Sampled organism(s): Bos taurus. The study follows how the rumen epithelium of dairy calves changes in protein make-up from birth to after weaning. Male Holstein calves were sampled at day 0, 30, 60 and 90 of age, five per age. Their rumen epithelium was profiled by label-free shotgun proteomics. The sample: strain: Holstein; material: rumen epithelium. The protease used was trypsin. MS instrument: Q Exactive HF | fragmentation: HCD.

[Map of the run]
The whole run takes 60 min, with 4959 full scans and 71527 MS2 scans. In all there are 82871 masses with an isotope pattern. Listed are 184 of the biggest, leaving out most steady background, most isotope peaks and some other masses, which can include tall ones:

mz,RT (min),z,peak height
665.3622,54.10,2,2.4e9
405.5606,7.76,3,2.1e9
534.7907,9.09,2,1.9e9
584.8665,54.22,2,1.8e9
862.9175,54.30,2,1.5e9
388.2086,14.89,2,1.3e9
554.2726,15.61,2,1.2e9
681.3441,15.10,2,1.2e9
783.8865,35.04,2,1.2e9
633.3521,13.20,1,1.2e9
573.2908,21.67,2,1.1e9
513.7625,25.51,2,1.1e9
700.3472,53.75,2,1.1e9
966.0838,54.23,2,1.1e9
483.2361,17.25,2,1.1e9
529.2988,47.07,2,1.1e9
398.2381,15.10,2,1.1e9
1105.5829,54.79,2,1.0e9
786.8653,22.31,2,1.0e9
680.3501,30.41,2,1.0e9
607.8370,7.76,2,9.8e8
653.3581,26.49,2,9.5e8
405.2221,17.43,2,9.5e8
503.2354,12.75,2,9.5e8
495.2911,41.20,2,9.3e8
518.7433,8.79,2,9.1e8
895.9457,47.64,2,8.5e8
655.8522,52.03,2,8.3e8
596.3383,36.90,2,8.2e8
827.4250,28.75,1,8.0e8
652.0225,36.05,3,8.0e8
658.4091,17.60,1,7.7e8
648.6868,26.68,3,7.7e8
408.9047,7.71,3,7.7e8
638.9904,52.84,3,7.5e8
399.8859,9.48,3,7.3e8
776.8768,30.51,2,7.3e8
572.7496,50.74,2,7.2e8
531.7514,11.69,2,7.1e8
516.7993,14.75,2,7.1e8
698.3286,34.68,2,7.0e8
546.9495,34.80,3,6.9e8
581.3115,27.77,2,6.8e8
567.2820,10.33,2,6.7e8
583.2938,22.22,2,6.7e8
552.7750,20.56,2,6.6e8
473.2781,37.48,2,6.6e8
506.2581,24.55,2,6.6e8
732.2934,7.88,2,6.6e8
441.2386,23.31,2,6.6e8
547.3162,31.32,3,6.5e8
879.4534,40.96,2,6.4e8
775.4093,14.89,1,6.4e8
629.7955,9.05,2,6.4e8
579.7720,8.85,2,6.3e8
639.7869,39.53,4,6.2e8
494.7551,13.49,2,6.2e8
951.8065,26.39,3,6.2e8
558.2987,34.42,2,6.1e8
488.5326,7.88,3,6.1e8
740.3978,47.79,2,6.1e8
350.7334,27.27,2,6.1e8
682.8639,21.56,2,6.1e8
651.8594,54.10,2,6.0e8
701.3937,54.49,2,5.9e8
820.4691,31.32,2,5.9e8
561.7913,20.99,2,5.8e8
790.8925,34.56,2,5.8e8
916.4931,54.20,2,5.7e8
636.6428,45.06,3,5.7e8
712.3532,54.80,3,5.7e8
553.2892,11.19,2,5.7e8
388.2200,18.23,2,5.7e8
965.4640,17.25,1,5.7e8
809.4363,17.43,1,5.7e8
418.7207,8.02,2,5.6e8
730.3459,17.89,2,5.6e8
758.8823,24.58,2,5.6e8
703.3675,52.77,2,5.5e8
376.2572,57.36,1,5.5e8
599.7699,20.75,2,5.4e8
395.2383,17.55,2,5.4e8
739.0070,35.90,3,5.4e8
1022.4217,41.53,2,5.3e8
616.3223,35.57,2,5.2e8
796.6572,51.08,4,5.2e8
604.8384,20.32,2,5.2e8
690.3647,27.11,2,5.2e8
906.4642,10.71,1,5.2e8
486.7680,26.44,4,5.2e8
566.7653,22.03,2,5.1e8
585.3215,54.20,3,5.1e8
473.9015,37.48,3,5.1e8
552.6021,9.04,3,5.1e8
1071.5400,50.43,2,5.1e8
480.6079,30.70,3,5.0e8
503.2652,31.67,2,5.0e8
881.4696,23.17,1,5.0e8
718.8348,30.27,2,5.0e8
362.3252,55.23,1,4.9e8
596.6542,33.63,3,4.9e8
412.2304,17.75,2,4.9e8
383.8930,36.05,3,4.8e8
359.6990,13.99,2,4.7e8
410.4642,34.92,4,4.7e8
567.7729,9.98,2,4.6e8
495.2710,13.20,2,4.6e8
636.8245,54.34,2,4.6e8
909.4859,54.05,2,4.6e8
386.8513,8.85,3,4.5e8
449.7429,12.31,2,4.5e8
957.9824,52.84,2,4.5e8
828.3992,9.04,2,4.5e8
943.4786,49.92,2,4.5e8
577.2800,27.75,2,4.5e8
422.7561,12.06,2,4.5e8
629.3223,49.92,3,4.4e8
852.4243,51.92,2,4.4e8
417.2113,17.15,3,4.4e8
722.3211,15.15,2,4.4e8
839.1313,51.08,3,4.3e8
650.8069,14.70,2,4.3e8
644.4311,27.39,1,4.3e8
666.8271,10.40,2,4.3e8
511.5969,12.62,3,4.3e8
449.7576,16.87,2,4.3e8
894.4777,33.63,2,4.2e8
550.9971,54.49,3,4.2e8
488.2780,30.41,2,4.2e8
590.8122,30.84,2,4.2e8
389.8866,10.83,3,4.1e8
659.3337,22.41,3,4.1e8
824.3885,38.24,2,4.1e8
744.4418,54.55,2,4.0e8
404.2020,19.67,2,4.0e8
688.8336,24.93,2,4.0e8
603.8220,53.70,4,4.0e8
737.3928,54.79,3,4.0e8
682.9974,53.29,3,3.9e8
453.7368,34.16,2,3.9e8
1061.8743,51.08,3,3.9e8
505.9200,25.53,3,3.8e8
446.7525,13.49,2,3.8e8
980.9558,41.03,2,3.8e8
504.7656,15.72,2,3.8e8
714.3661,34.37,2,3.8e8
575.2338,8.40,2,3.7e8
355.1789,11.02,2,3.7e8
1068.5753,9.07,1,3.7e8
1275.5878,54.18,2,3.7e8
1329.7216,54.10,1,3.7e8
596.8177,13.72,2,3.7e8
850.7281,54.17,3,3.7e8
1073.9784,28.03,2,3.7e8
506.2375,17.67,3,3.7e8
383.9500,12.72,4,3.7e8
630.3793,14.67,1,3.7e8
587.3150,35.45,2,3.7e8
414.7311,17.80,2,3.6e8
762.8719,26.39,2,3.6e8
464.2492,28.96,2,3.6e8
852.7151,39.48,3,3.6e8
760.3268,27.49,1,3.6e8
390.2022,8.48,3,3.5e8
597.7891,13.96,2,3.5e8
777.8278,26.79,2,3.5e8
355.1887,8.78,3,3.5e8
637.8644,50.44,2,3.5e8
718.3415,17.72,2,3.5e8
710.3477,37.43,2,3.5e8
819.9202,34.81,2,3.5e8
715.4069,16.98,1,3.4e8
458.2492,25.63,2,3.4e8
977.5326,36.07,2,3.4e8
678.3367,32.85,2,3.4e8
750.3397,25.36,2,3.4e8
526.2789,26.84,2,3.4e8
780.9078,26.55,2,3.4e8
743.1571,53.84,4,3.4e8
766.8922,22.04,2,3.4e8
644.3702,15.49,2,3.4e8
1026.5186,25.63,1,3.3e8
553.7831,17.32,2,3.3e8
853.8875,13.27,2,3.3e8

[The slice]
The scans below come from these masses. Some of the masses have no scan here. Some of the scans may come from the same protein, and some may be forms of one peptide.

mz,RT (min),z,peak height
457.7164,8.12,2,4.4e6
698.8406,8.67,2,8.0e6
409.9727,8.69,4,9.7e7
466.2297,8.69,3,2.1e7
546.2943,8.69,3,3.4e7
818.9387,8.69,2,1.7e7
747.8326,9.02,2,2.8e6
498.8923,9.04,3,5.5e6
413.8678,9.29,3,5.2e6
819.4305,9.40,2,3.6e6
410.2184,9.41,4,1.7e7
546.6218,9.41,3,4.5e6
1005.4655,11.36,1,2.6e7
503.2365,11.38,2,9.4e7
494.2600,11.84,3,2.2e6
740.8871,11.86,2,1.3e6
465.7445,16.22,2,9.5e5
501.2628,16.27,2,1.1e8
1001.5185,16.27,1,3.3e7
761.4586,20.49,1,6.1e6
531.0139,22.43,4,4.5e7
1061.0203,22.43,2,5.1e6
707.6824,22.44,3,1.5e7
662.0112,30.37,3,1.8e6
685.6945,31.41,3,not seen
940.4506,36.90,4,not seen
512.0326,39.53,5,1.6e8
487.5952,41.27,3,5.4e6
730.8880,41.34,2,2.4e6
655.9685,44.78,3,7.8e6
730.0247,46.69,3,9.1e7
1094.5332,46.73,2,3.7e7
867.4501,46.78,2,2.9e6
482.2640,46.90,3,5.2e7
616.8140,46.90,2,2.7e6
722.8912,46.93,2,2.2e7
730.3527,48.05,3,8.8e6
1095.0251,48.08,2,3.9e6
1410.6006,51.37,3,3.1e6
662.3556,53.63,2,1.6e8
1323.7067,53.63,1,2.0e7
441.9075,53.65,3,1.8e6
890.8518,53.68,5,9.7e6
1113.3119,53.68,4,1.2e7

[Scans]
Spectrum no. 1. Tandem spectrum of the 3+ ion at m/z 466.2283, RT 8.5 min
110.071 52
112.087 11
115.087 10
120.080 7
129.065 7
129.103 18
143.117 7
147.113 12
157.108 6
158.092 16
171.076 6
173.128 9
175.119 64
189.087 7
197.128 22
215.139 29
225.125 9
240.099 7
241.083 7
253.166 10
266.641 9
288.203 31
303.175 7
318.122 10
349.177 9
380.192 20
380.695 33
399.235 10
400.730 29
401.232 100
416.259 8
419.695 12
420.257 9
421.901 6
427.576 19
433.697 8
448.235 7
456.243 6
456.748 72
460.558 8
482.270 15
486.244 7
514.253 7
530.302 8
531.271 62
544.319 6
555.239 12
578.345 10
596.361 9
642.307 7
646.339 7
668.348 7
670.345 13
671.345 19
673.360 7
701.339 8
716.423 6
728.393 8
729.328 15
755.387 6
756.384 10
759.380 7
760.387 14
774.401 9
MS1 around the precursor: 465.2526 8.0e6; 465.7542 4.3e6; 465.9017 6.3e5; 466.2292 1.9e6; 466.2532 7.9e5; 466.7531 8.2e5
Fragment ions:
- 175.119: y(1)
- 288.203: y(2)
- 668.348: y(5)
- 755.387: y(6)
- 482.270: b(4)
- 642.307: b(5)
- 729.328: b(6)
- 433.697: b(7)²⁺
- 555.239: b(9)²⁺
- 157.108: y(1)-H2O
- 158.092: y(1)-NH3
- 514.253: y(4)-NH3
- 701.339: a(6)
- 460.558: prec-NH3³⁺
- 110.071: imm(H)
- 112.087: imm(R-NH3)
First choice: RPIDC[Carbamidomethyl]SHQN[Deamidated]LR (prob. 0.90); else RPIDC[Carbamidomethyl]SHQ[Deamidated]NLR (prob. 0.10)

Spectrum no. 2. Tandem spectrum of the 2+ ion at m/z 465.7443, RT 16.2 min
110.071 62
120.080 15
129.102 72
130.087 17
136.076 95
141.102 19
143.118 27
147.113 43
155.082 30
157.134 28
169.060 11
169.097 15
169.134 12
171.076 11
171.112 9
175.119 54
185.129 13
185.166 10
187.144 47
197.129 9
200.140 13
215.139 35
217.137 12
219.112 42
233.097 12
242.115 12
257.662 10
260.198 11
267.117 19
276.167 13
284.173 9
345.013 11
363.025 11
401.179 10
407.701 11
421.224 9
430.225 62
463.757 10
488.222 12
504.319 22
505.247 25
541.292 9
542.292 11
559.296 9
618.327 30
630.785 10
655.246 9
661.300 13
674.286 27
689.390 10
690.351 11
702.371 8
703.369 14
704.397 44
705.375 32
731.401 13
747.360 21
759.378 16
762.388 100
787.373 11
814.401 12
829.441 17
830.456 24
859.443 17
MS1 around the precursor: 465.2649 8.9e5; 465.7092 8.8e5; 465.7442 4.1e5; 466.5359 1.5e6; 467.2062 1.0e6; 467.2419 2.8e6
Fragment ions:
- 175.119: y(1)
- 505.247: y(4)
- 705.375: y(6)
- 762.388: y(7)
- 859.443: y(8)
- 430.225: y(8)²⁺
- 169.097: b(2)
- 488.222: y(4)-NH3
- 421.224: y(8)-H2O²⁺
- 141.102: a(2)
- 242.115: internal PGS
First choice: APGSLC[Carbamidomethyl]AVR (prob. 0.99)

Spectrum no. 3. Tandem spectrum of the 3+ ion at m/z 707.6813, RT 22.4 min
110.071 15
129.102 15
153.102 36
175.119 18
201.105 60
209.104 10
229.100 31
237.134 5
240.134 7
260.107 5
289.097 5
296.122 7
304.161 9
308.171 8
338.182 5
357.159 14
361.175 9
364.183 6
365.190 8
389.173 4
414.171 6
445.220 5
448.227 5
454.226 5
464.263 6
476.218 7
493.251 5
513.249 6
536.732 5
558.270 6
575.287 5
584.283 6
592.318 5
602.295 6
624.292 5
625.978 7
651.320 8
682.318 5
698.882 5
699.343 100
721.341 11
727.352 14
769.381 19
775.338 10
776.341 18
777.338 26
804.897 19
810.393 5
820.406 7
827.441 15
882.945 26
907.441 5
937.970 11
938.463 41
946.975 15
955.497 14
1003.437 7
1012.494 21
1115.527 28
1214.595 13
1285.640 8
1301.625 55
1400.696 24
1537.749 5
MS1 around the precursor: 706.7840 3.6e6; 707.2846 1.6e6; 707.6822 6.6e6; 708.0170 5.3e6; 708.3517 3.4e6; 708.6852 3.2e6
Fragment ions:
- 175.119: y(1)
- 338.182: y(2)
- 602.295: y(4)
- 699.343: y(5)
- 827.441: y(6)
- 955.497: y(7)
- 1115.527: y(8)
- 558.270: y(8)²⁺
- 1214.595: y(9)
- 1301.625: y(10)
- 651.320: y(10)²⁺
- 1400.696: y(11)
- 1537.749: y(12)
- 769.381: y(12)²⁺
- 804.897: y(13)²⁺
- 882.945: y(15)²⁺
- 946.975: y(16)²⁺
- 1012.494: y(17)²⁺
- 229.100: b(2)
- 357.159: b(3)
- 513.249: b(5)
- 584.283: b(6)
- 721.341: b(7)
- 361.175: b(7)²⁺
- 820.406: b(8)
- 907.441: b(9)
- 454.226: b(9)²⁺
- 682.318: y(5)-NH3
- 938.463: y(7)-NH3
- 937.970: y(16)-H2O²⁺
- 445.220: b(9)-H2O²⁺
- 201.105: a(2)
- 209.104: internal AH
- 237.134: internal HV
- 260.107: internal MQ
- 289.097: internal C[Carbamidomethyl]Q
- 308.171: internal VAH
- 365.190: internal GVAH
- 110.071: imm(H)
First choice: PMQGVAHVSVC[Carbamidomethyl]QKPYTYR (prob. 0.99)

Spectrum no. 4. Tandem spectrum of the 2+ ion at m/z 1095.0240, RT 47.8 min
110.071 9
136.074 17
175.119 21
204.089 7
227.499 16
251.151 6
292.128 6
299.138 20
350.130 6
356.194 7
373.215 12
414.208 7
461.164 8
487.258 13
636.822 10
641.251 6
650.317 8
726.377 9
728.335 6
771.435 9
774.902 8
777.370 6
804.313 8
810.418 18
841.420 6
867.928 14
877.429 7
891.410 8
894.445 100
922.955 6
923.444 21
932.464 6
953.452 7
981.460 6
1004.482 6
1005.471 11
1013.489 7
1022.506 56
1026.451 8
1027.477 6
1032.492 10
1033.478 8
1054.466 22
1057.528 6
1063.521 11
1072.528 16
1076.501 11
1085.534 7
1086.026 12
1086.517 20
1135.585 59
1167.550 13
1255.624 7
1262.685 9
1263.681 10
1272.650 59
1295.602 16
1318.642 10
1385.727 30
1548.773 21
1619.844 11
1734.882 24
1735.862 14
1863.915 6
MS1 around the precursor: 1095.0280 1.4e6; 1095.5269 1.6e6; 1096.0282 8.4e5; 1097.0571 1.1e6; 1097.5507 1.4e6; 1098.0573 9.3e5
Fragment ions:
- 175.119: y(1)
- 373.215: y(3)
- 487.258: y(4)
- 650.317: y(5)
- 894.445: y(7)
- 1022.506: y(8)
- 1135.585: y(9)
- 1272.650: y(10)
- 636.822: y(10)²⁺
- 1385.727: y(11)
- 1548.773: y(12)
- 774.902: y(12)²⁺
- 1619.844: y(13)
- 810.418: y(13)²⁺
- 1734.882: y(14)
- 867.928: y(14)²⁺
- 1013.489: y(16)²⁺
- 641.251: b(5)
- 804.313: b(6)
- 1054.466: b(8)
- 1167.550: b(9)
- 1295.602: b(10)
- 356.194: y(3)-NH3
- 877.429: y(7)-NH3
- 1004.482: y(8)-H2O
- 1005.471: y(8)-NH3
- 1255.624: y(10)-NH3
- 922.955: y(15)-H2O²⁺
- 923.444: y(15)-NH3²⁺
- 299.138: a(2)
- 1086.026: prec-H2O²⁺
- 1086.517: prec-NH3²⁺
- 251.151: internal LH
- 292.128: internal YQ
- 110.071: imm(H)
- 136.074: imm(Y)
First choice: YYQN[Deamidated]AYLHLQPFYNPTR (prob. 0.98)

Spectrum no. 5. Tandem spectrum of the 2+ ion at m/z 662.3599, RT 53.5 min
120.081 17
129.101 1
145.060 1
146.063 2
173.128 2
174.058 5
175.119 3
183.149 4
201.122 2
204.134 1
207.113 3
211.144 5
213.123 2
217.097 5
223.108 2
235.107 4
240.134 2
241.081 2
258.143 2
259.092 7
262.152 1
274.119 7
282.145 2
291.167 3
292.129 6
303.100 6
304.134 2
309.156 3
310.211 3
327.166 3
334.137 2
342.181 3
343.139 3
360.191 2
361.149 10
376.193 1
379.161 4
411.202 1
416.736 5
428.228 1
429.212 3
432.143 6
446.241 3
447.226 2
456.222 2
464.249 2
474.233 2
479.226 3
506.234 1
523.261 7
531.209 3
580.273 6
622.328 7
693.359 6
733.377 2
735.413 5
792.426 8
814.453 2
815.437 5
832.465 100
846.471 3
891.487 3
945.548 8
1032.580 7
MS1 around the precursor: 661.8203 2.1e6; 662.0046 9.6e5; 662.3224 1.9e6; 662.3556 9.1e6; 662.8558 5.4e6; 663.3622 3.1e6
Fragment ions:
- 175.119: y(1)
- 262.152: y(2)
- 376.193: y(3)
- 523.261: y(4)
- 622.328: y(5)
- 735.413: y(6)
- 832.465: y(7)
- 416.736: y(7)²⁺
- 945.548: y(8)
- 1032.580: y(9)
- 145.060: b(2)
- 292.129: b(3)
- 379.161: b(4)
- 506.234: y(4)-NH3
- 814.453: y(7)-H2O
- 815.437: y(7)-NH3
- 274.119: b(3)-H2O
- 361.149: b(4)-H2O
- 474.233: b(5)-H2O
- 173.128: internal SL-CO
- 183.149: internal LP-CO
- 201.122: internal SL
- 207.113: internal SF-CO
- 211.144: internal LP
- 217.097: internal SF-H2O
- 235.107: internal SF
- 310.211: internal PLV
- 120.081: imm(F)
First choice: GSFSLPLVFNSR (prob. 0.99)

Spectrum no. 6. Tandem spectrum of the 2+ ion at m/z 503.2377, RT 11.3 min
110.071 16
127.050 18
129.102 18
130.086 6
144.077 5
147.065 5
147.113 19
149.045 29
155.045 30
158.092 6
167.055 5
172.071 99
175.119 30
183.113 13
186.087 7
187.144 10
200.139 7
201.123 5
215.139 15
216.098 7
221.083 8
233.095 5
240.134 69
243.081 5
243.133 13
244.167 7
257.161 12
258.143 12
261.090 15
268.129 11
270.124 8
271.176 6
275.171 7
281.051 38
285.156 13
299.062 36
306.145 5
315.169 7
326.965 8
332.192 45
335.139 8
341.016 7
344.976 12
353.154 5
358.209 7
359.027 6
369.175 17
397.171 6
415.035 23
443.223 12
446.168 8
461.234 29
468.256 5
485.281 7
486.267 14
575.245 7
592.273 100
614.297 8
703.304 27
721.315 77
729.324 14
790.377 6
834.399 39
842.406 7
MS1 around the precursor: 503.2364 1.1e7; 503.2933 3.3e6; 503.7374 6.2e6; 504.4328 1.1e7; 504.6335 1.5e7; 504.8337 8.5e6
Fragment ions:
- 147.113: y(1)
- 275.171: y(2)
- 332.192: y(3)
- 461.234: y(4)
- 592.273: y(5)
- 721.315: y(6)
- 834.399: y(7)
- 172.071: b(2)
- 285.156: b(3)
- 129.102: y(1)-H2O
- 130.086: y(1)-NH3
- 258.143: y(2)-NH3
- 315.169: y(3)-NH3
- 443.223: y(4)-H2O
- 575.245: y(5)-NH3
- 703.304: y(6)-H2O
- 155.045: b(2)-NH3
- 268.129: b(3)-NH3
- 397.171: b(4)-NH3
- 144.077: a(2)
- 257.161: a(3)
- 158.092: internal GQ-CO
- 186.087: internal GQ
- 215.139: internal LE-CO
- 233.095: internal EM-CO
- 243.081: internal EM-H2O
- 243.133: internal LE
- 261.090: internal EM
- 446.168: internal MEGQ
First choice: GNLEMEGQK (prob. 0.99)

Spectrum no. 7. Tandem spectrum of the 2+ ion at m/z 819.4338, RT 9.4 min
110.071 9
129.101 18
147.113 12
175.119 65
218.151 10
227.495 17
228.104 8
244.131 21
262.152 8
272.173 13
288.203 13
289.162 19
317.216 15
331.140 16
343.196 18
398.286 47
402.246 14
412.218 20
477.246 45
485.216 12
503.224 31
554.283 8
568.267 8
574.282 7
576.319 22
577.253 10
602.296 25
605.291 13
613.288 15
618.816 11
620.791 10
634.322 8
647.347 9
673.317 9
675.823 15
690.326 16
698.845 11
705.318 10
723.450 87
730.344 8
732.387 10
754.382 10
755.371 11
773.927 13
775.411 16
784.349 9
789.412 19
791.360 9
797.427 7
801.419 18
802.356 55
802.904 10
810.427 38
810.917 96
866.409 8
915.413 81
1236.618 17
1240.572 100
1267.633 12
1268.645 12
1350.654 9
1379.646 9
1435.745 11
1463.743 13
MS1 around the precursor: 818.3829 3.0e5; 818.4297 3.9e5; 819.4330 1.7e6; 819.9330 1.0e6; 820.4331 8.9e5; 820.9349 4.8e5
Against scan 1, this peptide measures about 241.19 Da heavier. The peaks in common include scan 1's y(1), y(2) and y(6). Shifted by that mass, divided by the ion's charge: that scan's b(4) to 723.450 (b(6) here), b(7)²⁺ to 554.283 (b(9)²⁺ here), b(9)²⁺ to 675.823 (b(11)²⁺ here).
Fragment ions:
- 175.119: y(1)
- 288.203: y(2)
- 402.246: y(3)
- 755.371: y(6)
- 915.413: y(7)
- 1240.572: y(10)
- 620.791: y(10)²⁺
- 698.845: y(11)²⁺
- 398.286: b(3)
- 723.450: b(6)
- 554.283: b(9)²⁺
- 1236.618: b(10)
- 618.816: b(10)²⁺
- 1350.654: b(11)
- 675.823: b(11)²⁺
- 1463.743: b(12)
- 732.387: b(12)²⁺
- 1379.646: y(11)-NH3
- 690.326: y(11)-NH3²⁺
- 754.382: y(12)-NH3²⁺
- 477.246: b(8)-NH3²⁺
- 1435.745: a(12)
- 810.427: prec-H2O²⁺
- 810.917: prec-NH3²⁺
- 110.071: imm(H)
First choice: IKRPIDC[Carbamidomethyl]SHQ[Deamidated]NLR (prob. 0.98)

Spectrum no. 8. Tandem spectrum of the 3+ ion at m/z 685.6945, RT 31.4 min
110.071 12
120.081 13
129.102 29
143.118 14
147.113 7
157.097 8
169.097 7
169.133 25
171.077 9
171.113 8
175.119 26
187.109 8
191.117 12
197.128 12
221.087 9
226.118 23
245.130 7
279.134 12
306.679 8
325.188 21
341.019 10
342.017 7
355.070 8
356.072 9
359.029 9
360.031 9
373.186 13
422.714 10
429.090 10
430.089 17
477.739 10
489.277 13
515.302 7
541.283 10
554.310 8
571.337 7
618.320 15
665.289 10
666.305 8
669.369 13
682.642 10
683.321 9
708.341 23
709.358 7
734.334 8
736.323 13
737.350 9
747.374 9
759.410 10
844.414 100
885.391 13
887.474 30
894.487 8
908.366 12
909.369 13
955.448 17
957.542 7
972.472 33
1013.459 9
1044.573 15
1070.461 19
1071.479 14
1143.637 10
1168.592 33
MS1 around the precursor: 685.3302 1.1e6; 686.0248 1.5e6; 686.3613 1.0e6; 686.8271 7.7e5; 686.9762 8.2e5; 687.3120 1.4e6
Fragment ions:
- 175.119: y(1)
- 489.277: y(4)
- 618.320: y(5)
- 747.374: y(6)
- 844.414: y(7)
- 422.714: y(7)²⁺
- 972.472: y(8)
- 1168.592: y(10)
- 515.302: b(5)
- 306.679: b(6)²⁺
- 759.410: b(7)
- 887.474: b(8)
- 955.448: y(8)-NH3
- 477.739: y(8)-H2O²⁺
- 191.117: a(2)
- 325.188: internal QPV
- 373.186: internal PFQ
- 120.081: imm(F)
First choice: AFKPAPFQPVQPEESQVR (prob. 0.99)

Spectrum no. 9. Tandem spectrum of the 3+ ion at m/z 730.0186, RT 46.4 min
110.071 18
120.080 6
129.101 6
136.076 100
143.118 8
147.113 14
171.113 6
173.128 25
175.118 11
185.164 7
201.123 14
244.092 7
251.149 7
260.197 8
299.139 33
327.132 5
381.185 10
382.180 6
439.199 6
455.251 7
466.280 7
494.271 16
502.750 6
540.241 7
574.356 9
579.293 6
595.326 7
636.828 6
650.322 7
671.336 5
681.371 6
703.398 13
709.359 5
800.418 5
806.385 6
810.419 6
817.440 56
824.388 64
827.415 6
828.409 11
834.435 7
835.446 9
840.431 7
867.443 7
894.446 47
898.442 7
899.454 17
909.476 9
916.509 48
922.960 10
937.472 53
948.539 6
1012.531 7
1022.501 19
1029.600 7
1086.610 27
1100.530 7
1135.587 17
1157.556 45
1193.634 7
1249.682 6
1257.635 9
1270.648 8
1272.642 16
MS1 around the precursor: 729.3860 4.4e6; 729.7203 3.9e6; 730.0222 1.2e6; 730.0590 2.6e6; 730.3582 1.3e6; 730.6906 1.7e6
Against scan 4, the neutral mass is about 1.00 Da lighter. The peaks in common include that scan's y(1), y(5), y(7), y(8), y(9), y(10), y(10)²⁺ and y(13)²⁺. Shifted by that mass, divided by the ion's charge: that scan's y(14)²⁺ to 867.443.
Fragment ions:
- 175.118: y(1)
- 650.322: y(5)
- 894.446: y(7)
- 1022.501: y(8)
- 1135.587: y(9)
- 1272.642: y(10)
- 636.828: y(10)²⁺
- 810.419: y(13)²⁺
- 867.443: y(14)²⁺
- 327.132: b(2)
- 502.750: y(8)-H2O²⁺
- 922.960: y(15)-NH3²⁺
- 299.139: a(2)
- 110.071: imm(H)
- 120.080: imm(F)
- 136.076: imm(Y)
First choice: YYQNAYLHLQPFYNPTR (prob. 0.90)
Likely also present: VGSHITGGDIYGIVNENSLIK, 3+, precursor 729.38. Ions: y(1) 147.113, y(2) 260.197, b(4) 381.185, b(5) 494.271, y(5) 574.356, y(6) 703.398, b(8) 709.359, y(7) 817.440, b(9) 824.388, y(8) 916.509, b(10) 937.472, y(10) 1086.610, b(11) 1100.530, b(12) 1157.556, y(11) 1249.682

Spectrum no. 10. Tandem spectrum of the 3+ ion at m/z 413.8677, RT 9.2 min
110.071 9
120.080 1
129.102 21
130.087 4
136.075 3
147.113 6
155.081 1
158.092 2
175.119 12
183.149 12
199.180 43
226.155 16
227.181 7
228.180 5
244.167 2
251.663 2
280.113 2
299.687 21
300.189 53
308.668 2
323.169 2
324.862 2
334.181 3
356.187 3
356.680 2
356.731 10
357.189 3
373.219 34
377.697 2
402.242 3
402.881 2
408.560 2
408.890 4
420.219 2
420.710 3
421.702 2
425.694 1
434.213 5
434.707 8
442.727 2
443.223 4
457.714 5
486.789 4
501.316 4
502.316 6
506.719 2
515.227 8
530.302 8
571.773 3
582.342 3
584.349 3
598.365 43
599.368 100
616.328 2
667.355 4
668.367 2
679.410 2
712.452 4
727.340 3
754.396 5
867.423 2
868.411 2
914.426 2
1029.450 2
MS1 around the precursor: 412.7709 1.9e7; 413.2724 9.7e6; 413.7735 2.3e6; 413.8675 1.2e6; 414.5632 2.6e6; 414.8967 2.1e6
Fragment ions:
- 175.119: y(1)
- 402.242: y(3)
- 530.302: y(4)
- 667.355: y(5)
- 334.181: y(5)²⁺
- 754.396: y(6)
- 377.697: y(6)²⁺
- 914.426: y(7)
- 457.714: y(7)²⁺
- 1029.450: y(8)
- 515.227: y(8)²⁺
- 571.773: y(9)²⁺
- 158.092: y(1)-NH3
- 506.719: y(8)-NH3²⁺
- 183.149: a(2)
- 110.071: imm(H)
First choice: PIDC[Carbamidomethyl]SHQNLR (prob. 0.99)

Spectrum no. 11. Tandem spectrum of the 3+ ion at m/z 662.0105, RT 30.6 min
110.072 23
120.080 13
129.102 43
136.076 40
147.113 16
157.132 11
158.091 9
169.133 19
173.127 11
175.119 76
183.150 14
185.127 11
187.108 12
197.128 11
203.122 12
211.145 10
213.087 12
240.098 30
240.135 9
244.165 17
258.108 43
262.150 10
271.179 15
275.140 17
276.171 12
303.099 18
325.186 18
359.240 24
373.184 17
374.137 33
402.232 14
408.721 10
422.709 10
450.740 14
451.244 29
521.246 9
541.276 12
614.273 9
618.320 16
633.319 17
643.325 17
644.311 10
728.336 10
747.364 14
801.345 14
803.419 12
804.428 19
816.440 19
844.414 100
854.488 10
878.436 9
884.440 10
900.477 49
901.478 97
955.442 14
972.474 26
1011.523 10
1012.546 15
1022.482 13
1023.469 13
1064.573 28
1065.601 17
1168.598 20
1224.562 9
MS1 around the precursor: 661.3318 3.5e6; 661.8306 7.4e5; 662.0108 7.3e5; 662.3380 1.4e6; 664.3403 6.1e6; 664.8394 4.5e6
Relative to scan 8, this peptide measures about 71.05 Da lighter. The peaks in common include scan 8's y(1), y(5), y(6), y(7), y(7)²⁺, y(8) and y(10). Moved by the same mass: that scan's b(8) to 816.440 (b(7) here).
Fragment ions:
- 175.119: y(1)
- 618.320: y(5)
- 747.364: y(6)
- 844.414: y(7)
- 422.709: y(7)²⁺
- 972.474: y(8)
- 1168.598: y(10)
- 276.171: b(2)
- 816.440: b(7)
- 408.721: b(7)²⁺
- 158.091: y(1)-NH3
- 955.442: y(8)-NH3
- 325.186: internal QPV
- 373.184: internal PFQ
- 541.276: internal PAPFQ
- 120.080: imm(F)
First choice: FKPAPFQPVQPEESQVR (prob. 0.90)

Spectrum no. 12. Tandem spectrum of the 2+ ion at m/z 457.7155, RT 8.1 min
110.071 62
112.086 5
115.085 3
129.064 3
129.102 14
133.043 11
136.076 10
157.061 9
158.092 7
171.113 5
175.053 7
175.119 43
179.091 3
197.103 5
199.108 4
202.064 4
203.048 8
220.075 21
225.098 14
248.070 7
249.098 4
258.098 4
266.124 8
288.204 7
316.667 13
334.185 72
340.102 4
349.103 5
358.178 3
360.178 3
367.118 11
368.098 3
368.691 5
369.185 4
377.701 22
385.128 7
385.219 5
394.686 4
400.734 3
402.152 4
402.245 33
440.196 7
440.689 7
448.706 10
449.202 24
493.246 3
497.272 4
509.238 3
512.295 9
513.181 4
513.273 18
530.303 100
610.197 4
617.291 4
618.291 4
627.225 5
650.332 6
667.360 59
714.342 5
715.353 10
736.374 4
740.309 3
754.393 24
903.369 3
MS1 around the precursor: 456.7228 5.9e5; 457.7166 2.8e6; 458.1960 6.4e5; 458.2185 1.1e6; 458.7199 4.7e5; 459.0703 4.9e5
Compared with scan 10, this peptide measures about 325.16 Da lighter. The peaks in common include that scan's y(1), y(3), y(4), y(5), y(5)²⁺, y(6) and y(6)²⁺.
Fragment ions:
- 175.119: y(1)
- 288.204: y(2)
- 402.245: y(3)
- 530.303: y(4)
- 667.360: y(5)
- 334.185: y(5)²⁺
- 754.393: y(6)
- 377.701: y(6)²⁺
- 248.070: b(2)
- 385.128: b(3)
- 513.181: b(4)
- 627.225: b(5)
- 740.309: b(6)
- 158.092: y(1)-NH3
- 385.219: y(3)-NH3
- 512.295: y(4)-H2O
- 513.273: y(4)-NH3
- 650.332: y(5)-NH3
- 736.374: y(6)-H2O
- 368.691: y(6)-H2O²⁺
- 369.185: y(6)-NH3²⁺
- 367.118: b(3)-H2O
- 610.197: b(5)-NH3
- 133.043: a(1)
- 220.075: a(2)
- 448.706: prec-H2O²⁺
- 449.202: prec-NH3²⁺
- 197.103: internal SH-CO
- 225.098: internal SH
- 266.124: internal HQ
- 493.246: internal HQNL
- 110.071: imm(H)
- 112.086: imm(R-NH3)
First choice: C[Carbamidomethyl]SHQNLR (prob. 0.99)

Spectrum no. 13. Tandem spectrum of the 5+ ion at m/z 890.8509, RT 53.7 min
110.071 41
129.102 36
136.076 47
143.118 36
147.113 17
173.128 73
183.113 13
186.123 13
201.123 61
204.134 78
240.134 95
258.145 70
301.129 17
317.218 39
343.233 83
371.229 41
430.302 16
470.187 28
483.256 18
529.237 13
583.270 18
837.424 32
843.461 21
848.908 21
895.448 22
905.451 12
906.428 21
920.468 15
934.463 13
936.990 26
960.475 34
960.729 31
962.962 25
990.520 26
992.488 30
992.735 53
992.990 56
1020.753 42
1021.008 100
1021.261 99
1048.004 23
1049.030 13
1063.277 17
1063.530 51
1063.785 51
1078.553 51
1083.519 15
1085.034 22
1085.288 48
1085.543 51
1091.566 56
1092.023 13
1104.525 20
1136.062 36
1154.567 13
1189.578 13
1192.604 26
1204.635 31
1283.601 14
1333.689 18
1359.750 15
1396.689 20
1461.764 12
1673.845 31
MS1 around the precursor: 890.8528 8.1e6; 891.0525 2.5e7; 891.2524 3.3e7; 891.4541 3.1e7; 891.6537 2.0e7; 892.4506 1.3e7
Fragment ions:
- 147.113: y(1)
- 204.134: y(2)
- 317.218: y(3)
- 430.302: y(4)
- 843.461: y(7)
- 990.520: y(8)
- 1461.764: y(12)
- 1673.845: y(14)
- 837.424: y(14)²⁺
- 936.990: y(16)²⁺
- 1078.553: y(19)²⁺
- 1136.062: y(20)²⁺
- 1192.604: y(21)²⁺
- 895.448: y(23)³⁺
- 201.123: b(2)
- 258.145: b(3)
- 371.229: b(4)
- 129.102: y(1)-H2O
- 186.123: y(2)-H2O
- 1021.008: y(18)-H2O²⁺
- 183.113: b(2)-H2O
- 240.134: b(3)-H2O
- 173.128: a(2)
- 343.233: a(4)
- 301.129: internal YH
- 470.187: internal PDQE
- 483.256: internal PADAK
- 529.237: internal DYHI
- 583.270: internal PDQEI
- 110.071: imm(H)
- 136.076: imm(Y)
First choice: LSGILEC[Carbamidomethyl]GRPQEVLVDYHIDPADAKPDQEITFSYYLIGK (prob. 0.90)

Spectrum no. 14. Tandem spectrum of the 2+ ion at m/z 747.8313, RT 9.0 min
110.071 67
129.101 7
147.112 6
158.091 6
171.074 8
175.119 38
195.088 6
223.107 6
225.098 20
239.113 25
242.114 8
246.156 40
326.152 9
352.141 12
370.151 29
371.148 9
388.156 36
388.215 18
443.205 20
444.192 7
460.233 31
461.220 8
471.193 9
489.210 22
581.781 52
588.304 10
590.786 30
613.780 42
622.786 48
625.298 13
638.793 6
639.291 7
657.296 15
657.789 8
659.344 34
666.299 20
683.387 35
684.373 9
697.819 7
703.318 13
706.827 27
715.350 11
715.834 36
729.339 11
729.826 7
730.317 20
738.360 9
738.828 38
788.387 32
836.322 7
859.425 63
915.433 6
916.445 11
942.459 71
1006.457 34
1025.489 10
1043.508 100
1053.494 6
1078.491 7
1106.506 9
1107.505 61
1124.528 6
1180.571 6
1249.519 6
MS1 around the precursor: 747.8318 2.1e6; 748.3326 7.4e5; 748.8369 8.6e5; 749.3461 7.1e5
Fragment ions:
- 175.119: y(1)
- 246.156: y(2)
- 588.304: y(5)
- 659.344: y(6)
- 788.387: y(7)
- 859.425: y(8)
- 1006.457: y(9)
- 1107.505: y(10)
- 622.786: y(11)²⁺
- 666.299: y(12)²⁺
- 388.156: b(3)
- 489.210: b(4)
- 836.322: b(7)
- 1249.519: b(11)
- 158.091: y(1)-NH3
- 942.459: y(9)-CH4SO
- 1043.508: y(10)-CH4SO
- 1180.571: y(11)-CH4SO
- 590.786: y(11)-CH4SO²⁺
- 613.780: y(11)-H2O²⁺
- 657.296: y(12)-H2O²⁺
- 657.789: y(12)-NH3²⁺
- 370.151: b(3)-H2O
- 471.193: b(4)-H2O
- 223.107: a(2)
- 715.834: prec-CH4SO²⁺
- 738.828: prec-H2O²⁺
- 225.098: internal SH
- 239.113: internal HT
- 110.071: imm(H)
First choice: YSHTM[Oxidation]AEAVNEAR (prob. 0.99)

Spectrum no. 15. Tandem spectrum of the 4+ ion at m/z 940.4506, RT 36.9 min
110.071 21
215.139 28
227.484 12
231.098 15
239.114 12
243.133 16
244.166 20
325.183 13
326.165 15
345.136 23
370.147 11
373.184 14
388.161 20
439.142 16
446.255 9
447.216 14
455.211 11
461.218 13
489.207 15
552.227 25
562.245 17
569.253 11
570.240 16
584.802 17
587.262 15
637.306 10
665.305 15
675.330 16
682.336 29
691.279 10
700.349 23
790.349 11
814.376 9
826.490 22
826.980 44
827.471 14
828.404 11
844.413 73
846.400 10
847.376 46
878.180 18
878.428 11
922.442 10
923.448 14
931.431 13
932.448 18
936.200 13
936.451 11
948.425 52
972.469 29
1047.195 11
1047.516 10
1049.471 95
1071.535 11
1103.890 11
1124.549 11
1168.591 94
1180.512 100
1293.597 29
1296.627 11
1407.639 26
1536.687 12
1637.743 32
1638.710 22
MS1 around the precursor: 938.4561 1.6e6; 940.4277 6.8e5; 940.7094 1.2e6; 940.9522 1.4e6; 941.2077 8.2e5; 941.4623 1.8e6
Compared with scan 8, this peptide measures about 1703.71 Da heavier. Recurring here: that scan's y(7), y(8) and y(10).
Fragment ions:
- 844.413: y(7)
- 972.469: y(8)
- 1071.535: y(9)
- 1168.591: y(10)
- 584.802: y(10)²⁺
- 1047.195: y(28)³⁺
- 1124.549: y(30)³⁺
- 388.161: b(3)
- 489.207: b(4)
- 691.279: b(6)
- 370.147: b(3)-H2O
- 936.200: prec-NH3⁴⁺
- 325.183: internal QPV
- 345.136: internal ESQ
- 373.184: internal PFQ
- 110.071: imm(H)
- 936.451: prec-NH3⁴⁺ M+1
First choice: YSHTMAEAVNEARPM[Oxidation]AFKPAPFQPVQPEESQVR (prob. 0.80); else YSHTM[Oxidation]AEAVNEARPMAFKPAPFQPVQPEESQVR (prob. 0.05)
Likely also present: EITENLMTTGDLDQDGK, 2+, precursor 940.43. Ions: b(2) 243.133, y(4) 447.216, y(5) 562.245, b(5) 587.262, y(6) 675.330, b(6) 700.349, y(7) 790.349, y(8) 847.376, y(9) 948.425, y(10) 1049.471, y(11) 1180.512, y(12) 1293.597, y(13) 1407.639, y(14) 1536.687

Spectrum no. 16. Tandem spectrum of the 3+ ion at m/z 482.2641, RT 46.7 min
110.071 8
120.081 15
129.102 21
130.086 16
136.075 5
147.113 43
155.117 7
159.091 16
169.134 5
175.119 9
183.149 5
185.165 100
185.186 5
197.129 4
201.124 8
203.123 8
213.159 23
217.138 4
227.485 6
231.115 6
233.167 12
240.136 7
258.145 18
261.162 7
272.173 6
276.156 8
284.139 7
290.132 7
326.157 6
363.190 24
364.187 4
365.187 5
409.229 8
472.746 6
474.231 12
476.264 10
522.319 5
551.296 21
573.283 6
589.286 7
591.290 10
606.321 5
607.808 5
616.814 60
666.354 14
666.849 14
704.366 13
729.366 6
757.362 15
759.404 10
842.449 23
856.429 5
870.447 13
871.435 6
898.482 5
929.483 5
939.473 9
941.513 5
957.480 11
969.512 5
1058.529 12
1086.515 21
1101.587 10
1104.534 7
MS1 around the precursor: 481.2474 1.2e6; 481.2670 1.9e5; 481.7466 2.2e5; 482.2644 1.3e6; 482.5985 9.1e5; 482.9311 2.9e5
Fragment ions:
- 147.113: y(1)
- 276.156: y(2)
- 363.190: y(3)
- 476.264: y(4)
- 759.404: y(6)
- 1101.587: y(8)
- 551.296: y(8)²⁺
- 616.814: y(9)²⁺
- 666.354: y(10)²⁺
- 213.159: b(2)
- 969.512: b(7)
- 129.102: y(1)-H2O
- 130.086: y(1)-NH3
- 258.145: y(2)-H2O
- 898.482: y(7)-NH3
- 607.808: y(9)-H2O²⁺
- 185.165: a(2)
- 941.513: a(7)
- 201.124: internal IS
- 203.123: internal VM-CO
- 231.115: internal VM
- 284.139: internal PW
- 474.231: internal MWR
- 159.091: imm(W)
First choice: LVMWRPWISEK (prob. 0.99)

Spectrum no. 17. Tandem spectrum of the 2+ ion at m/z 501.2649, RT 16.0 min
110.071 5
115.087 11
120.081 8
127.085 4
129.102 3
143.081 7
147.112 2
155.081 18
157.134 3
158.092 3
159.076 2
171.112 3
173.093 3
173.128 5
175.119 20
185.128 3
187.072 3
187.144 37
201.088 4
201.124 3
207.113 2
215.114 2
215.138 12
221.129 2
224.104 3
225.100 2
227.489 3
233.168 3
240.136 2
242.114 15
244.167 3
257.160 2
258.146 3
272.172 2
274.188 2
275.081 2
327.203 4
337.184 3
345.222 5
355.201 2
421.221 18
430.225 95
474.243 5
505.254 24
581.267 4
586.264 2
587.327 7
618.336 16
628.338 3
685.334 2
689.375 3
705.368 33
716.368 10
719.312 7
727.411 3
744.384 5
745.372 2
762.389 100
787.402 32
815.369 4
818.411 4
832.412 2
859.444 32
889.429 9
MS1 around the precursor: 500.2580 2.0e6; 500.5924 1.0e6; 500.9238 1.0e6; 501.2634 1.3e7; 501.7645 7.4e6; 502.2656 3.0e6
Compared with scan 2, this peptide measures about 71.04 Da heavier. Recurring here: that scan's y(1), y(4), y(6), y(7), y(8) and y(8)²⁺. Shifted by that mass: scan 2's b(2) to 240.136 (b(3) here).
Fragment ions:
- 175.119: y(1)
- 274.188: y(2)
- 345.222: y(3)
- 505.254: y(4)
- 618.336: y(5)
- 705.368: y(6)
- 762.389: y(7)
- 859.444: y(8)
- 430.225: y(8)²⁺
- 143.081: b(2)
- 240.136: b(3)
- 158.092: y(1)-NH3
- 257.160: y(2)-NH3
- 744.384: y(7)-H2O
- 745.372: y(7)-NH3
- 421.221: y(8)-H2O²⁺
- 115.087: a(2)
- 127.085: internal PG-CO
- 155.081: internal PG
- 171.112: internal AV
- 173.128: internal SL-CO
- 201.124: internal SL
- 224.104: internal PGS-H2O
- 242.114: internal PGS
- 258.146: internal GSL
- 586.264: internal PGSLC[Carbamidomethyl]A
First choice: AAPGSLC[Carbamidomethyl]AVR (prob. 0.99)

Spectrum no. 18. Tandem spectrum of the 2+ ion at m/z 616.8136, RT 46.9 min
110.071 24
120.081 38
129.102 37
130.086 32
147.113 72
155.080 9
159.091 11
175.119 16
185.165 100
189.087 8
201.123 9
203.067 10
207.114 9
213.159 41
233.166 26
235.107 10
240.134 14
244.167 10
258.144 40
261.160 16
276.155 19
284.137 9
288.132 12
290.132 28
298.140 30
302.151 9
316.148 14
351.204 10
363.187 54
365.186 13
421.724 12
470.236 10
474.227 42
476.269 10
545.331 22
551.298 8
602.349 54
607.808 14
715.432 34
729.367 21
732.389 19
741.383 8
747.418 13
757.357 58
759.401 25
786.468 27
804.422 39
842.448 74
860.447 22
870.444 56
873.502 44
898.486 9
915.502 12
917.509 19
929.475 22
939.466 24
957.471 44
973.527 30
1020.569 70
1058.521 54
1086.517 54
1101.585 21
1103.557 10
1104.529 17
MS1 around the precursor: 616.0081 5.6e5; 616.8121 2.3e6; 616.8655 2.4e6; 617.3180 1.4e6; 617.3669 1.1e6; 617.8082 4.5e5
Against scan 16, this peptide measures about 212.16 Da lighter. The two peak together, so the shorter may have broken off the longer in the ion source. Recurring here: scan 16's y(1), y(2), y(3), y(4), y(6), y(8) and y(8)²⁺. Moved by the same mass: scan 16's b(7) to 757.357 (b(5) here).
Fragment ions:
- 147.113: y(1)
- 276.155: y(2)
- 363.187: y(3)
- 476.269: y(4)
- 759.401: y(6)
- 915.502: y(7)
- 1101.585: y(8)
- 551.298: y(8)²⁺
- 474.227: b(3)
- 757.357: b(5)
- 870.444: b(6)
- 957.471: b(7)
- 1086.517: b(8)
- 129.102: y(1)-H2O
- 130.086: y(1)-NH3
- 258.144: y(2)-H2O
- 741.383: y(6)-H2O
- 898.486: y(7)-NH3
- 939.466: b(7)-H2O
- 470.236: b(7)-H2O²⁺
- 290.132: a(2)
- 729.367: a(5)
- 842.448: a(6)
- 929.475: a(7)
- 1058.521: a(8)
- 607.808: prec-H2O²⁺
- 159.091: imm(W)
First choice: MWRPWISEK (prob. 0.99)

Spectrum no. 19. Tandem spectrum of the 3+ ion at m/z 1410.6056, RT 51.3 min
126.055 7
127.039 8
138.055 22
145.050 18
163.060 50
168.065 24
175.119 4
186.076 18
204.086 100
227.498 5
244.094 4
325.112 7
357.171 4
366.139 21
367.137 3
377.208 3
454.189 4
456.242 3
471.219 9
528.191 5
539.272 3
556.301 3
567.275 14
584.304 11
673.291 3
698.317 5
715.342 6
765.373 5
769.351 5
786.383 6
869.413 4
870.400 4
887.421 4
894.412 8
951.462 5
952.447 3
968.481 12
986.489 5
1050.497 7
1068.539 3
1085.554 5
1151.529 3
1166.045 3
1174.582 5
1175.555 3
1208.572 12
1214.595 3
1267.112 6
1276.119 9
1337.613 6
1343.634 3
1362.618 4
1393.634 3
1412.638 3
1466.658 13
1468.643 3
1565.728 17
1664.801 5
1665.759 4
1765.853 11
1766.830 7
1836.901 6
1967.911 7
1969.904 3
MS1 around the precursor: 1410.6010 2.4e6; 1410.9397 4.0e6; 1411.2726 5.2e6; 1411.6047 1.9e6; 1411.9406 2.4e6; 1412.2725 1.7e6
Fragment ions:
- 175.119: y(1)
- 377.208: y(3)
- 244.094: b(2)
- 357.171: b(3)
- 471.219: b(4)
- 584.304: b(5)
- 715.342: b(6)
- 786.383: b(7)
- 887.421: b(8)
- 986.489: b(9)
- 1085.554: b(10)
- 1214.595: b(11)
- 1343.634: b(12)
- 454.189: b(4)-NH3
- 567.275: b(5)-NH3
- 698.317: b(6)-NH3
- 769.351: b(7)-NH3
- 869.413: b(8)-H2O
- 870.400: b(8)-NH3
- 968.481: b(9)-H2O
- 1068.539: b(10)-NH3
- 556.301: a(5)
- 138.055: oxonium HexNAc fragment
- 168.065: oxonium HexNAc-2H2O
- 186.076: oxonium HexNAc-H2O
- 204.086: oxonium HexNAc
- 366.139: oxonium HexHexNAc
- 528.191: oxonium Hex2HexNAc
- 1174.582: Y0²⁺
- 1276.119: Y1²⁺
- 456.242: internal DINI
First choice: QDINIMATVVEEGTGVEANTTR carrying about 1882 Da of N-glycan of unsettled composition (prob. 0.90)

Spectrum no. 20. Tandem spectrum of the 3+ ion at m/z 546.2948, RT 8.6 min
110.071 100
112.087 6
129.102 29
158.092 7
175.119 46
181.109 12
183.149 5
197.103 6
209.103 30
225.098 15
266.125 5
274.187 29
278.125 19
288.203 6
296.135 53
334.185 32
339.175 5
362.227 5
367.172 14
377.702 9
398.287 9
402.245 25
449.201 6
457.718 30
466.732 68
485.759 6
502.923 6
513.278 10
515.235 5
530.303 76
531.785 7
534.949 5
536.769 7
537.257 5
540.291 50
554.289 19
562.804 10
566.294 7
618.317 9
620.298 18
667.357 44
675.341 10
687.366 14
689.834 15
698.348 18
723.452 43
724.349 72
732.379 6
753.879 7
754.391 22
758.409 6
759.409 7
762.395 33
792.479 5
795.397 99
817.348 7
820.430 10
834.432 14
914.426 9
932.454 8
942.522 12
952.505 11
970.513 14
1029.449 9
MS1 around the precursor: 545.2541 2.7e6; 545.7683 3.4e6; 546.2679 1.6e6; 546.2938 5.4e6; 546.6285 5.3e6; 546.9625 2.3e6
Compared with scan 7, this peptide measures about 0.99 Da lighter. Recurring here: that scan's b(3), b(6), b(9)²⁺, y(1), y(2) and y(3). Shifted by that mass, divided by the ion's charge: that scan's b(10)²⁺ to 618.317, b(11)²⁺ to 675.341, y(6) to 754.391, y(7) to 914.426, y(10)²⁺ to 620.298.
Fragment ions:
- 175.119: y(1)
- 288.203: y(2)
- 402.245: y(3)
- 530.303: y(4)
- 667.357: y(5)
- 334.185: y(5)²⁺
- 754.391: y(6)
- 377.702: y(6)²⁺
- 914.426: y(7)
- 457.718: y(7)²⁺
- 1029.449: y(8)
- 515.235: y(8)²⁺
- 620.298: y(10)²⁺
- 698.348: y(11)²⁺
- 762.395: y(12)²⁺
- 398.287: b(3)
- 723.452: b(6)
- 362.227: b(6)²⁺
- 970.513: b(8)
- 485.759: b(8)²⁺
- 554.289: b(9)²⁺
- 618.317: b(10)²⁺
- 675.341: b(11)²⁺
- 158.092: y(1)-NH3
- 513.278: y(4)-NH3
- 449.201: y(7)-NH3²⁺
- 689.834: y(11)-NH3²⁺
- 753.879: y(12)-NH3²⁺
- 952.505: b(8)-H2O
- 942.522: a(8)
- 540.291: prec-H2O³⁺
- 197.103: internal SH-CO
- 225.098: internal SH
- 266.125: internal HQ
- 110.071: imm(H)
- 112.087: imm(R-NH3)
First choice: IKRPIDC[Carbamidomethyl]SHQNLR (prob. 0.99)

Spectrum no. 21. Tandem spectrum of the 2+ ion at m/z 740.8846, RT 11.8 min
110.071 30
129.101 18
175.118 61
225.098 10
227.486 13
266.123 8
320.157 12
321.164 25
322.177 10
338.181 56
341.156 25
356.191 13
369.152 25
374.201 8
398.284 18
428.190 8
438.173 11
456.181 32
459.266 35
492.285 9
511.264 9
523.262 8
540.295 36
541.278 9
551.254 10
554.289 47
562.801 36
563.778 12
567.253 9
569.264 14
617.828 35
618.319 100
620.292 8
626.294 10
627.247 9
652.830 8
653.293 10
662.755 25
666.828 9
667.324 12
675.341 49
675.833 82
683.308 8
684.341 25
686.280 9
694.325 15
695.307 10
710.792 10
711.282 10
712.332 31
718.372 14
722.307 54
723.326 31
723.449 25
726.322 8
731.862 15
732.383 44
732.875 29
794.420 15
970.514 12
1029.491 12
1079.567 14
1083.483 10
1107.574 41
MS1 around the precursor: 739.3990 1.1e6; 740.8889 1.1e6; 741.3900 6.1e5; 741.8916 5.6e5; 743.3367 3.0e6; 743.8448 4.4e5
Relative to scan 20, this peptide measures about 156.11 Da lighter. The peaks in common include scan 20's b(3), b(6), b(8), b(9)²⁺, b(10)²⁺ and b(11)²⁺. Shifted by that mass, divided by the ion's charge: that scan's y(4) to 374.201 (y(3) here), y(11)²⁺ to 620.292 (y(10)²⁺ here), y(12)²⁺ to 684.341 (y(11)²⁺ here).
Fragment ions:
- 374.201: y(3)
- 511.264: y(4)
- 1083.483: y(9)
- 620.292: y(10)²⁺
- 684.341: y(11)²⁺
- 398.284: b(3)
- 723.449: b(6)
- 970.514: b(8)
- 1107.574: b(9)
- 554.289: b(9)²⁺
- 618.319: b(10)²⁺
- 675.341: b(11)²⁺
- 356.191: y(3)-H2O
- 675.833: y(11)-NH3²⁺
- 666.828: b(11)-NH3²⁺
- 732.383: prec-NH3²⁺
- 110.071: imm(H)
- 667.324: b(11)-NH3²⁺ M+1
First choice: IKRPIDC[Carbamidomethyl]SHQNL (prob. 0.99)

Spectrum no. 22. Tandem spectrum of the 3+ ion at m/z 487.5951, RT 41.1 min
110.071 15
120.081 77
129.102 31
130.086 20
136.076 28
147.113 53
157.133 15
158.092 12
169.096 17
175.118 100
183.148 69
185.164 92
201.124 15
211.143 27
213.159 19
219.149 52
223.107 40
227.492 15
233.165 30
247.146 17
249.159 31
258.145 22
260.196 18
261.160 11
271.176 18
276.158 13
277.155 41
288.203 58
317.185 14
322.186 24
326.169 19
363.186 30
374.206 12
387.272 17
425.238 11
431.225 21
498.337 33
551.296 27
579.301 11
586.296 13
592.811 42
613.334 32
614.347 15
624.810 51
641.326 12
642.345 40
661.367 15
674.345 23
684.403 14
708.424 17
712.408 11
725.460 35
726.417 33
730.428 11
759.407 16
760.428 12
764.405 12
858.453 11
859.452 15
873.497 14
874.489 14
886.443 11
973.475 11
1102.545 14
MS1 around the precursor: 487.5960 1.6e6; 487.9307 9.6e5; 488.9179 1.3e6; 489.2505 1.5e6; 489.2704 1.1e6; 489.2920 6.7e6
Compared with scan 16, the neutral mass is about 15.99 Da heavier. Recurring here: that scan's b(2), y(1), y(2), y(3), y(6) and y(8)²⁺. Moved by the same mass, divided by the ion's charge: that scan's y(9)²⁺ to 624.810, y(10)²⁺ to 674.345.
Fragment ions:
- 147.113: y(1)
- 276.158: y(2)
- 363.186: y(3)
- 759.407: y(6)
- 551.296: y(8)²⁺
- 624.810: y(9)²⁺
- 674.345: y(10)²⁺
- 213.159: b(2)
- 129.102: y(1)-H2O
- 130.086: y(1)-NH3
- 258.145: y(2)-H2O
- 592.811: y(9)-CH4SO²⁺
- 642.345: y(10)-CH4SO²⁺
- 185.164: a(2)
First choice: LVM[Oxidation]WRPWISEK (prob. 0.99)

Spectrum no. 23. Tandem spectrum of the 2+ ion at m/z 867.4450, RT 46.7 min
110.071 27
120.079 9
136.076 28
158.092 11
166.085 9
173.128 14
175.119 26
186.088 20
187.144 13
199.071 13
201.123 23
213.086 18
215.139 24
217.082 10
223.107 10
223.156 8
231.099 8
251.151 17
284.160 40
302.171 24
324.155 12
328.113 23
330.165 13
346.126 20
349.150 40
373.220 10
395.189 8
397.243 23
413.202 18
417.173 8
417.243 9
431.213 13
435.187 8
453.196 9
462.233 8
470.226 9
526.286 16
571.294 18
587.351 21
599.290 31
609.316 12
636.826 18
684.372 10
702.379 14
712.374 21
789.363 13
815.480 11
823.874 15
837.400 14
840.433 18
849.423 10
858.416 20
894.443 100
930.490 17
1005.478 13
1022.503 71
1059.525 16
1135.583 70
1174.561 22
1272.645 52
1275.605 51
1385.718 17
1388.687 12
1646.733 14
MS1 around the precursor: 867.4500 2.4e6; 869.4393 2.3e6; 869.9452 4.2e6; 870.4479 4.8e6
Against scan 9, the neutral mass is about 454.16 Da lighter. Shared peaks include scan 9's y(1), y(7), y(8), y(9), y(10) and y(10)²⁺.
Fragment ions:
- 175.119: y(1)
- 373.220: y(3)
- 894.443: y(7)
- 1022.503: y(8)
- 1135.583: y(9)
- 1272.645: y(10)
- 636.826: y(10)²⁺
- 1385.718: y(11)
- 186.088: b(2)
- 349.150: b(3)
- 462.233: b(4)
- 599.290: b(5)
- 712.374: b(6)
- 840.433: b(7)
- 1005.478: y(8)-NH3
- 158.092: a(2)
- 571.294: a(5)
- 223.156: internal LH-CO
- 251.151: internal LH
- 110.071: imm(H)
- 120.079: imm(F)
- 136.076: imm(Y)
First choice: NAYLHLQPFYNPTR (prob. 0.99)

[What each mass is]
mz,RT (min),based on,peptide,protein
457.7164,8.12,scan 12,C[Carbamidomethyl]SHQNLR,A2ML1
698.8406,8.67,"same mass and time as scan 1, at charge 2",RPIDC[Carbamidomethyl]SHQN[Deamidated]LR (site uncertain),A2ML1
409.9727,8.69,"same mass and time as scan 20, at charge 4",IKRPIDC[Carbamidomethyl]SHQNLR,A2ML1
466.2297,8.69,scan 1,RPIDC[Carbamidomethyl]SHQN[Deamidated]LR (site uncertain),A2ML1
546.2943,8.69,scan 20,IKRPIDC[Carbamidomethyl]SHQNLR,A2ML1
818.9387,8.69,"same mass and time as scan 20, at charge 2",IKRPIDC[Carbamidomethyl]SHQNLR,A2ML1
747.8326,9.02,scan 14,YSHTM[Oxidation]AEAVNEAR,A2ML1
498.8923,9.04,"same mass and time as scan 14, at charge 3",YSHTM[Oxidation]AEAVNEAR,A2ML1
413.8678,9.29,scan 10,PIDC[Carbamidomethyl]SHQNLR,A2ML1
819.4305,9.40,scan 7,IKRPIDC[Carbamidomethyl]SHQ[Deamidated]NLR,A2ML1
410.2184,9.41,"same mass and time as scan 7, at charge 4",IKRPIDC[Carbamidomethyl]SHQ[Deamidated]NLR,A2ML1
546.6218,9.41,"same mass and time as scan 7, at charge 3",IKRPIDC[Carbamidomethyl]SHQ[Deamidated]NLR,A2ML1
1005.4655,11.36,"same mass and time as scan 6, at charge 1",GNLEMEGQK,A2ML1
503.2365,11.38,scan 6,GNLEMEGQK,A2ML1
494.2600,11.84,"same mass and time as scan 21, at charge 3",IKRPIDC[Carbamidomethyl]SHQNL,A2ML1
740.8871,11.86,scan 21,IKRPIDC[Carbamidomethyl]SHQNL,A2ML1
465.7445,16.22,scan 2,APGSLC[Carbamidomethyl]AVR,A2ML1
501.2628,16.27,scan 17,AAPGSLC[Carbamidomethyl]AVR,A2ML1
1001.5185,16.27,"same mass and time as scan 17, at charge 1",AAPGSLC[Carbamidomethyl]AVR,A2ML1
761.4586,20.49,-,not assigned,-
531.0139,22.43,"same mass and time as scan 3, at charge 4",PMQGVAHVSVC[Carbamidomethyl]QKPYTYR,A2ML1
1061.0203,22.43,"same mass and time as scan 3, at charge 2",PMQGVAHVSVC[Carbamidomethyl]QKPYTYR,A2ML1
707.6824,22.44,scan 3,PMQGVAHVSVC[Carbamidomethyl]QKPYTYR,A2ML1
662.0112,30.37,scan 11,FKPAPFQPVQPEESQVR,A2ML1
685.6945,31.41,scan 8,AFKPAPFQPVQPEESQVR,A2ML1
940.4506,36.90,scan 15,YSHTMAEAVNEARPM[Oxidation]AFKPAPFQPVQPEESQVR (site uncertain),A2ML1
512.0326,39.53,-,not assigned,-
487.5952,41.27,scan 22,LVM[Oxidation]WRPWISEK,A2ML1
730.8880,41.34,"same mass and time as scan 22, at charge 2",LVM[Oxidation]WRPWISEK,A2ML1
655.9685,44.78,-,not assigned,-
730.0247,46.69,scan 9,YYQNAYLHLQPFYNPTR,A2ML1
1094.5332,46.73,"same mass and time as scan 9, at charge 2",YYQNAYLHLQPFYNPTR,A2ML1
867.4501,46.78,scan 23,NAYLHLQPFYNPTR,A2ML1
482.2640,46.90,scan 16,LVMWRPWISEK,A2ML1
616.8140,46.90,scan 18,MWRPWISEK,A2ML1
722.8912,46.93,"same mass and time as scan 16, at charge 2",LVMWRPWISEK,A2ML1
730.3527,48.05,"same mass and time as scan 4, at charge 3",YYQN[Deamidated]AYLHLQPFYNPTR,A2ML1
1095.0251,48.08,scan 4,YYQN[Deamidated]AYLHLQPFYNPTR,A2ML1
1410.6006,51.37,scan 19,"QDINIMATVVEEGTGVEANTTR, glycosylated (about 1882 Da of glycan, composition uncertain)",A2ML1
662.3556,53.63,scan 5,GSFSLPLVFNSR,A2ML1
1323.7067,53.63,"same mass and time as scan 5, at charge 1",GSFSLPLVFNSR,A2ML1
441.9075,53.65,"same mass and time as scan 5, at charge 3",GSFSLPLVFNSR,A2ML1
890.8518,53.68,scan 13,LSGILEC[Carbamidomethyl]GRPQEVLVDYHIDPADAKPDQEITFSYYLIGK,A2ML1
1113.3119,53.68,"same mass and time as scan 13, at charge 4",LSGILEC[Carbamidomethyl]GRPQEVLVDYHIDPADAKPDQEITFSYYLIGK,A2ML1

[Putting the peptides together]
- Scans 1, 2, 3, 4, 5, 6, 7, 8, 9, 10, 11, 12, 13, 14, 15, 16, 17, 18, 19, 20, 21, 22 and 23: 20 peptides of Alpha-2-macroglobulin like 1 (A2ML1, F1MB32). These scans cover residues 251-268, 312-333, 435-451, 459-506, 517-528, 584-593, 659-669 and 689-734 of its 1458 residues.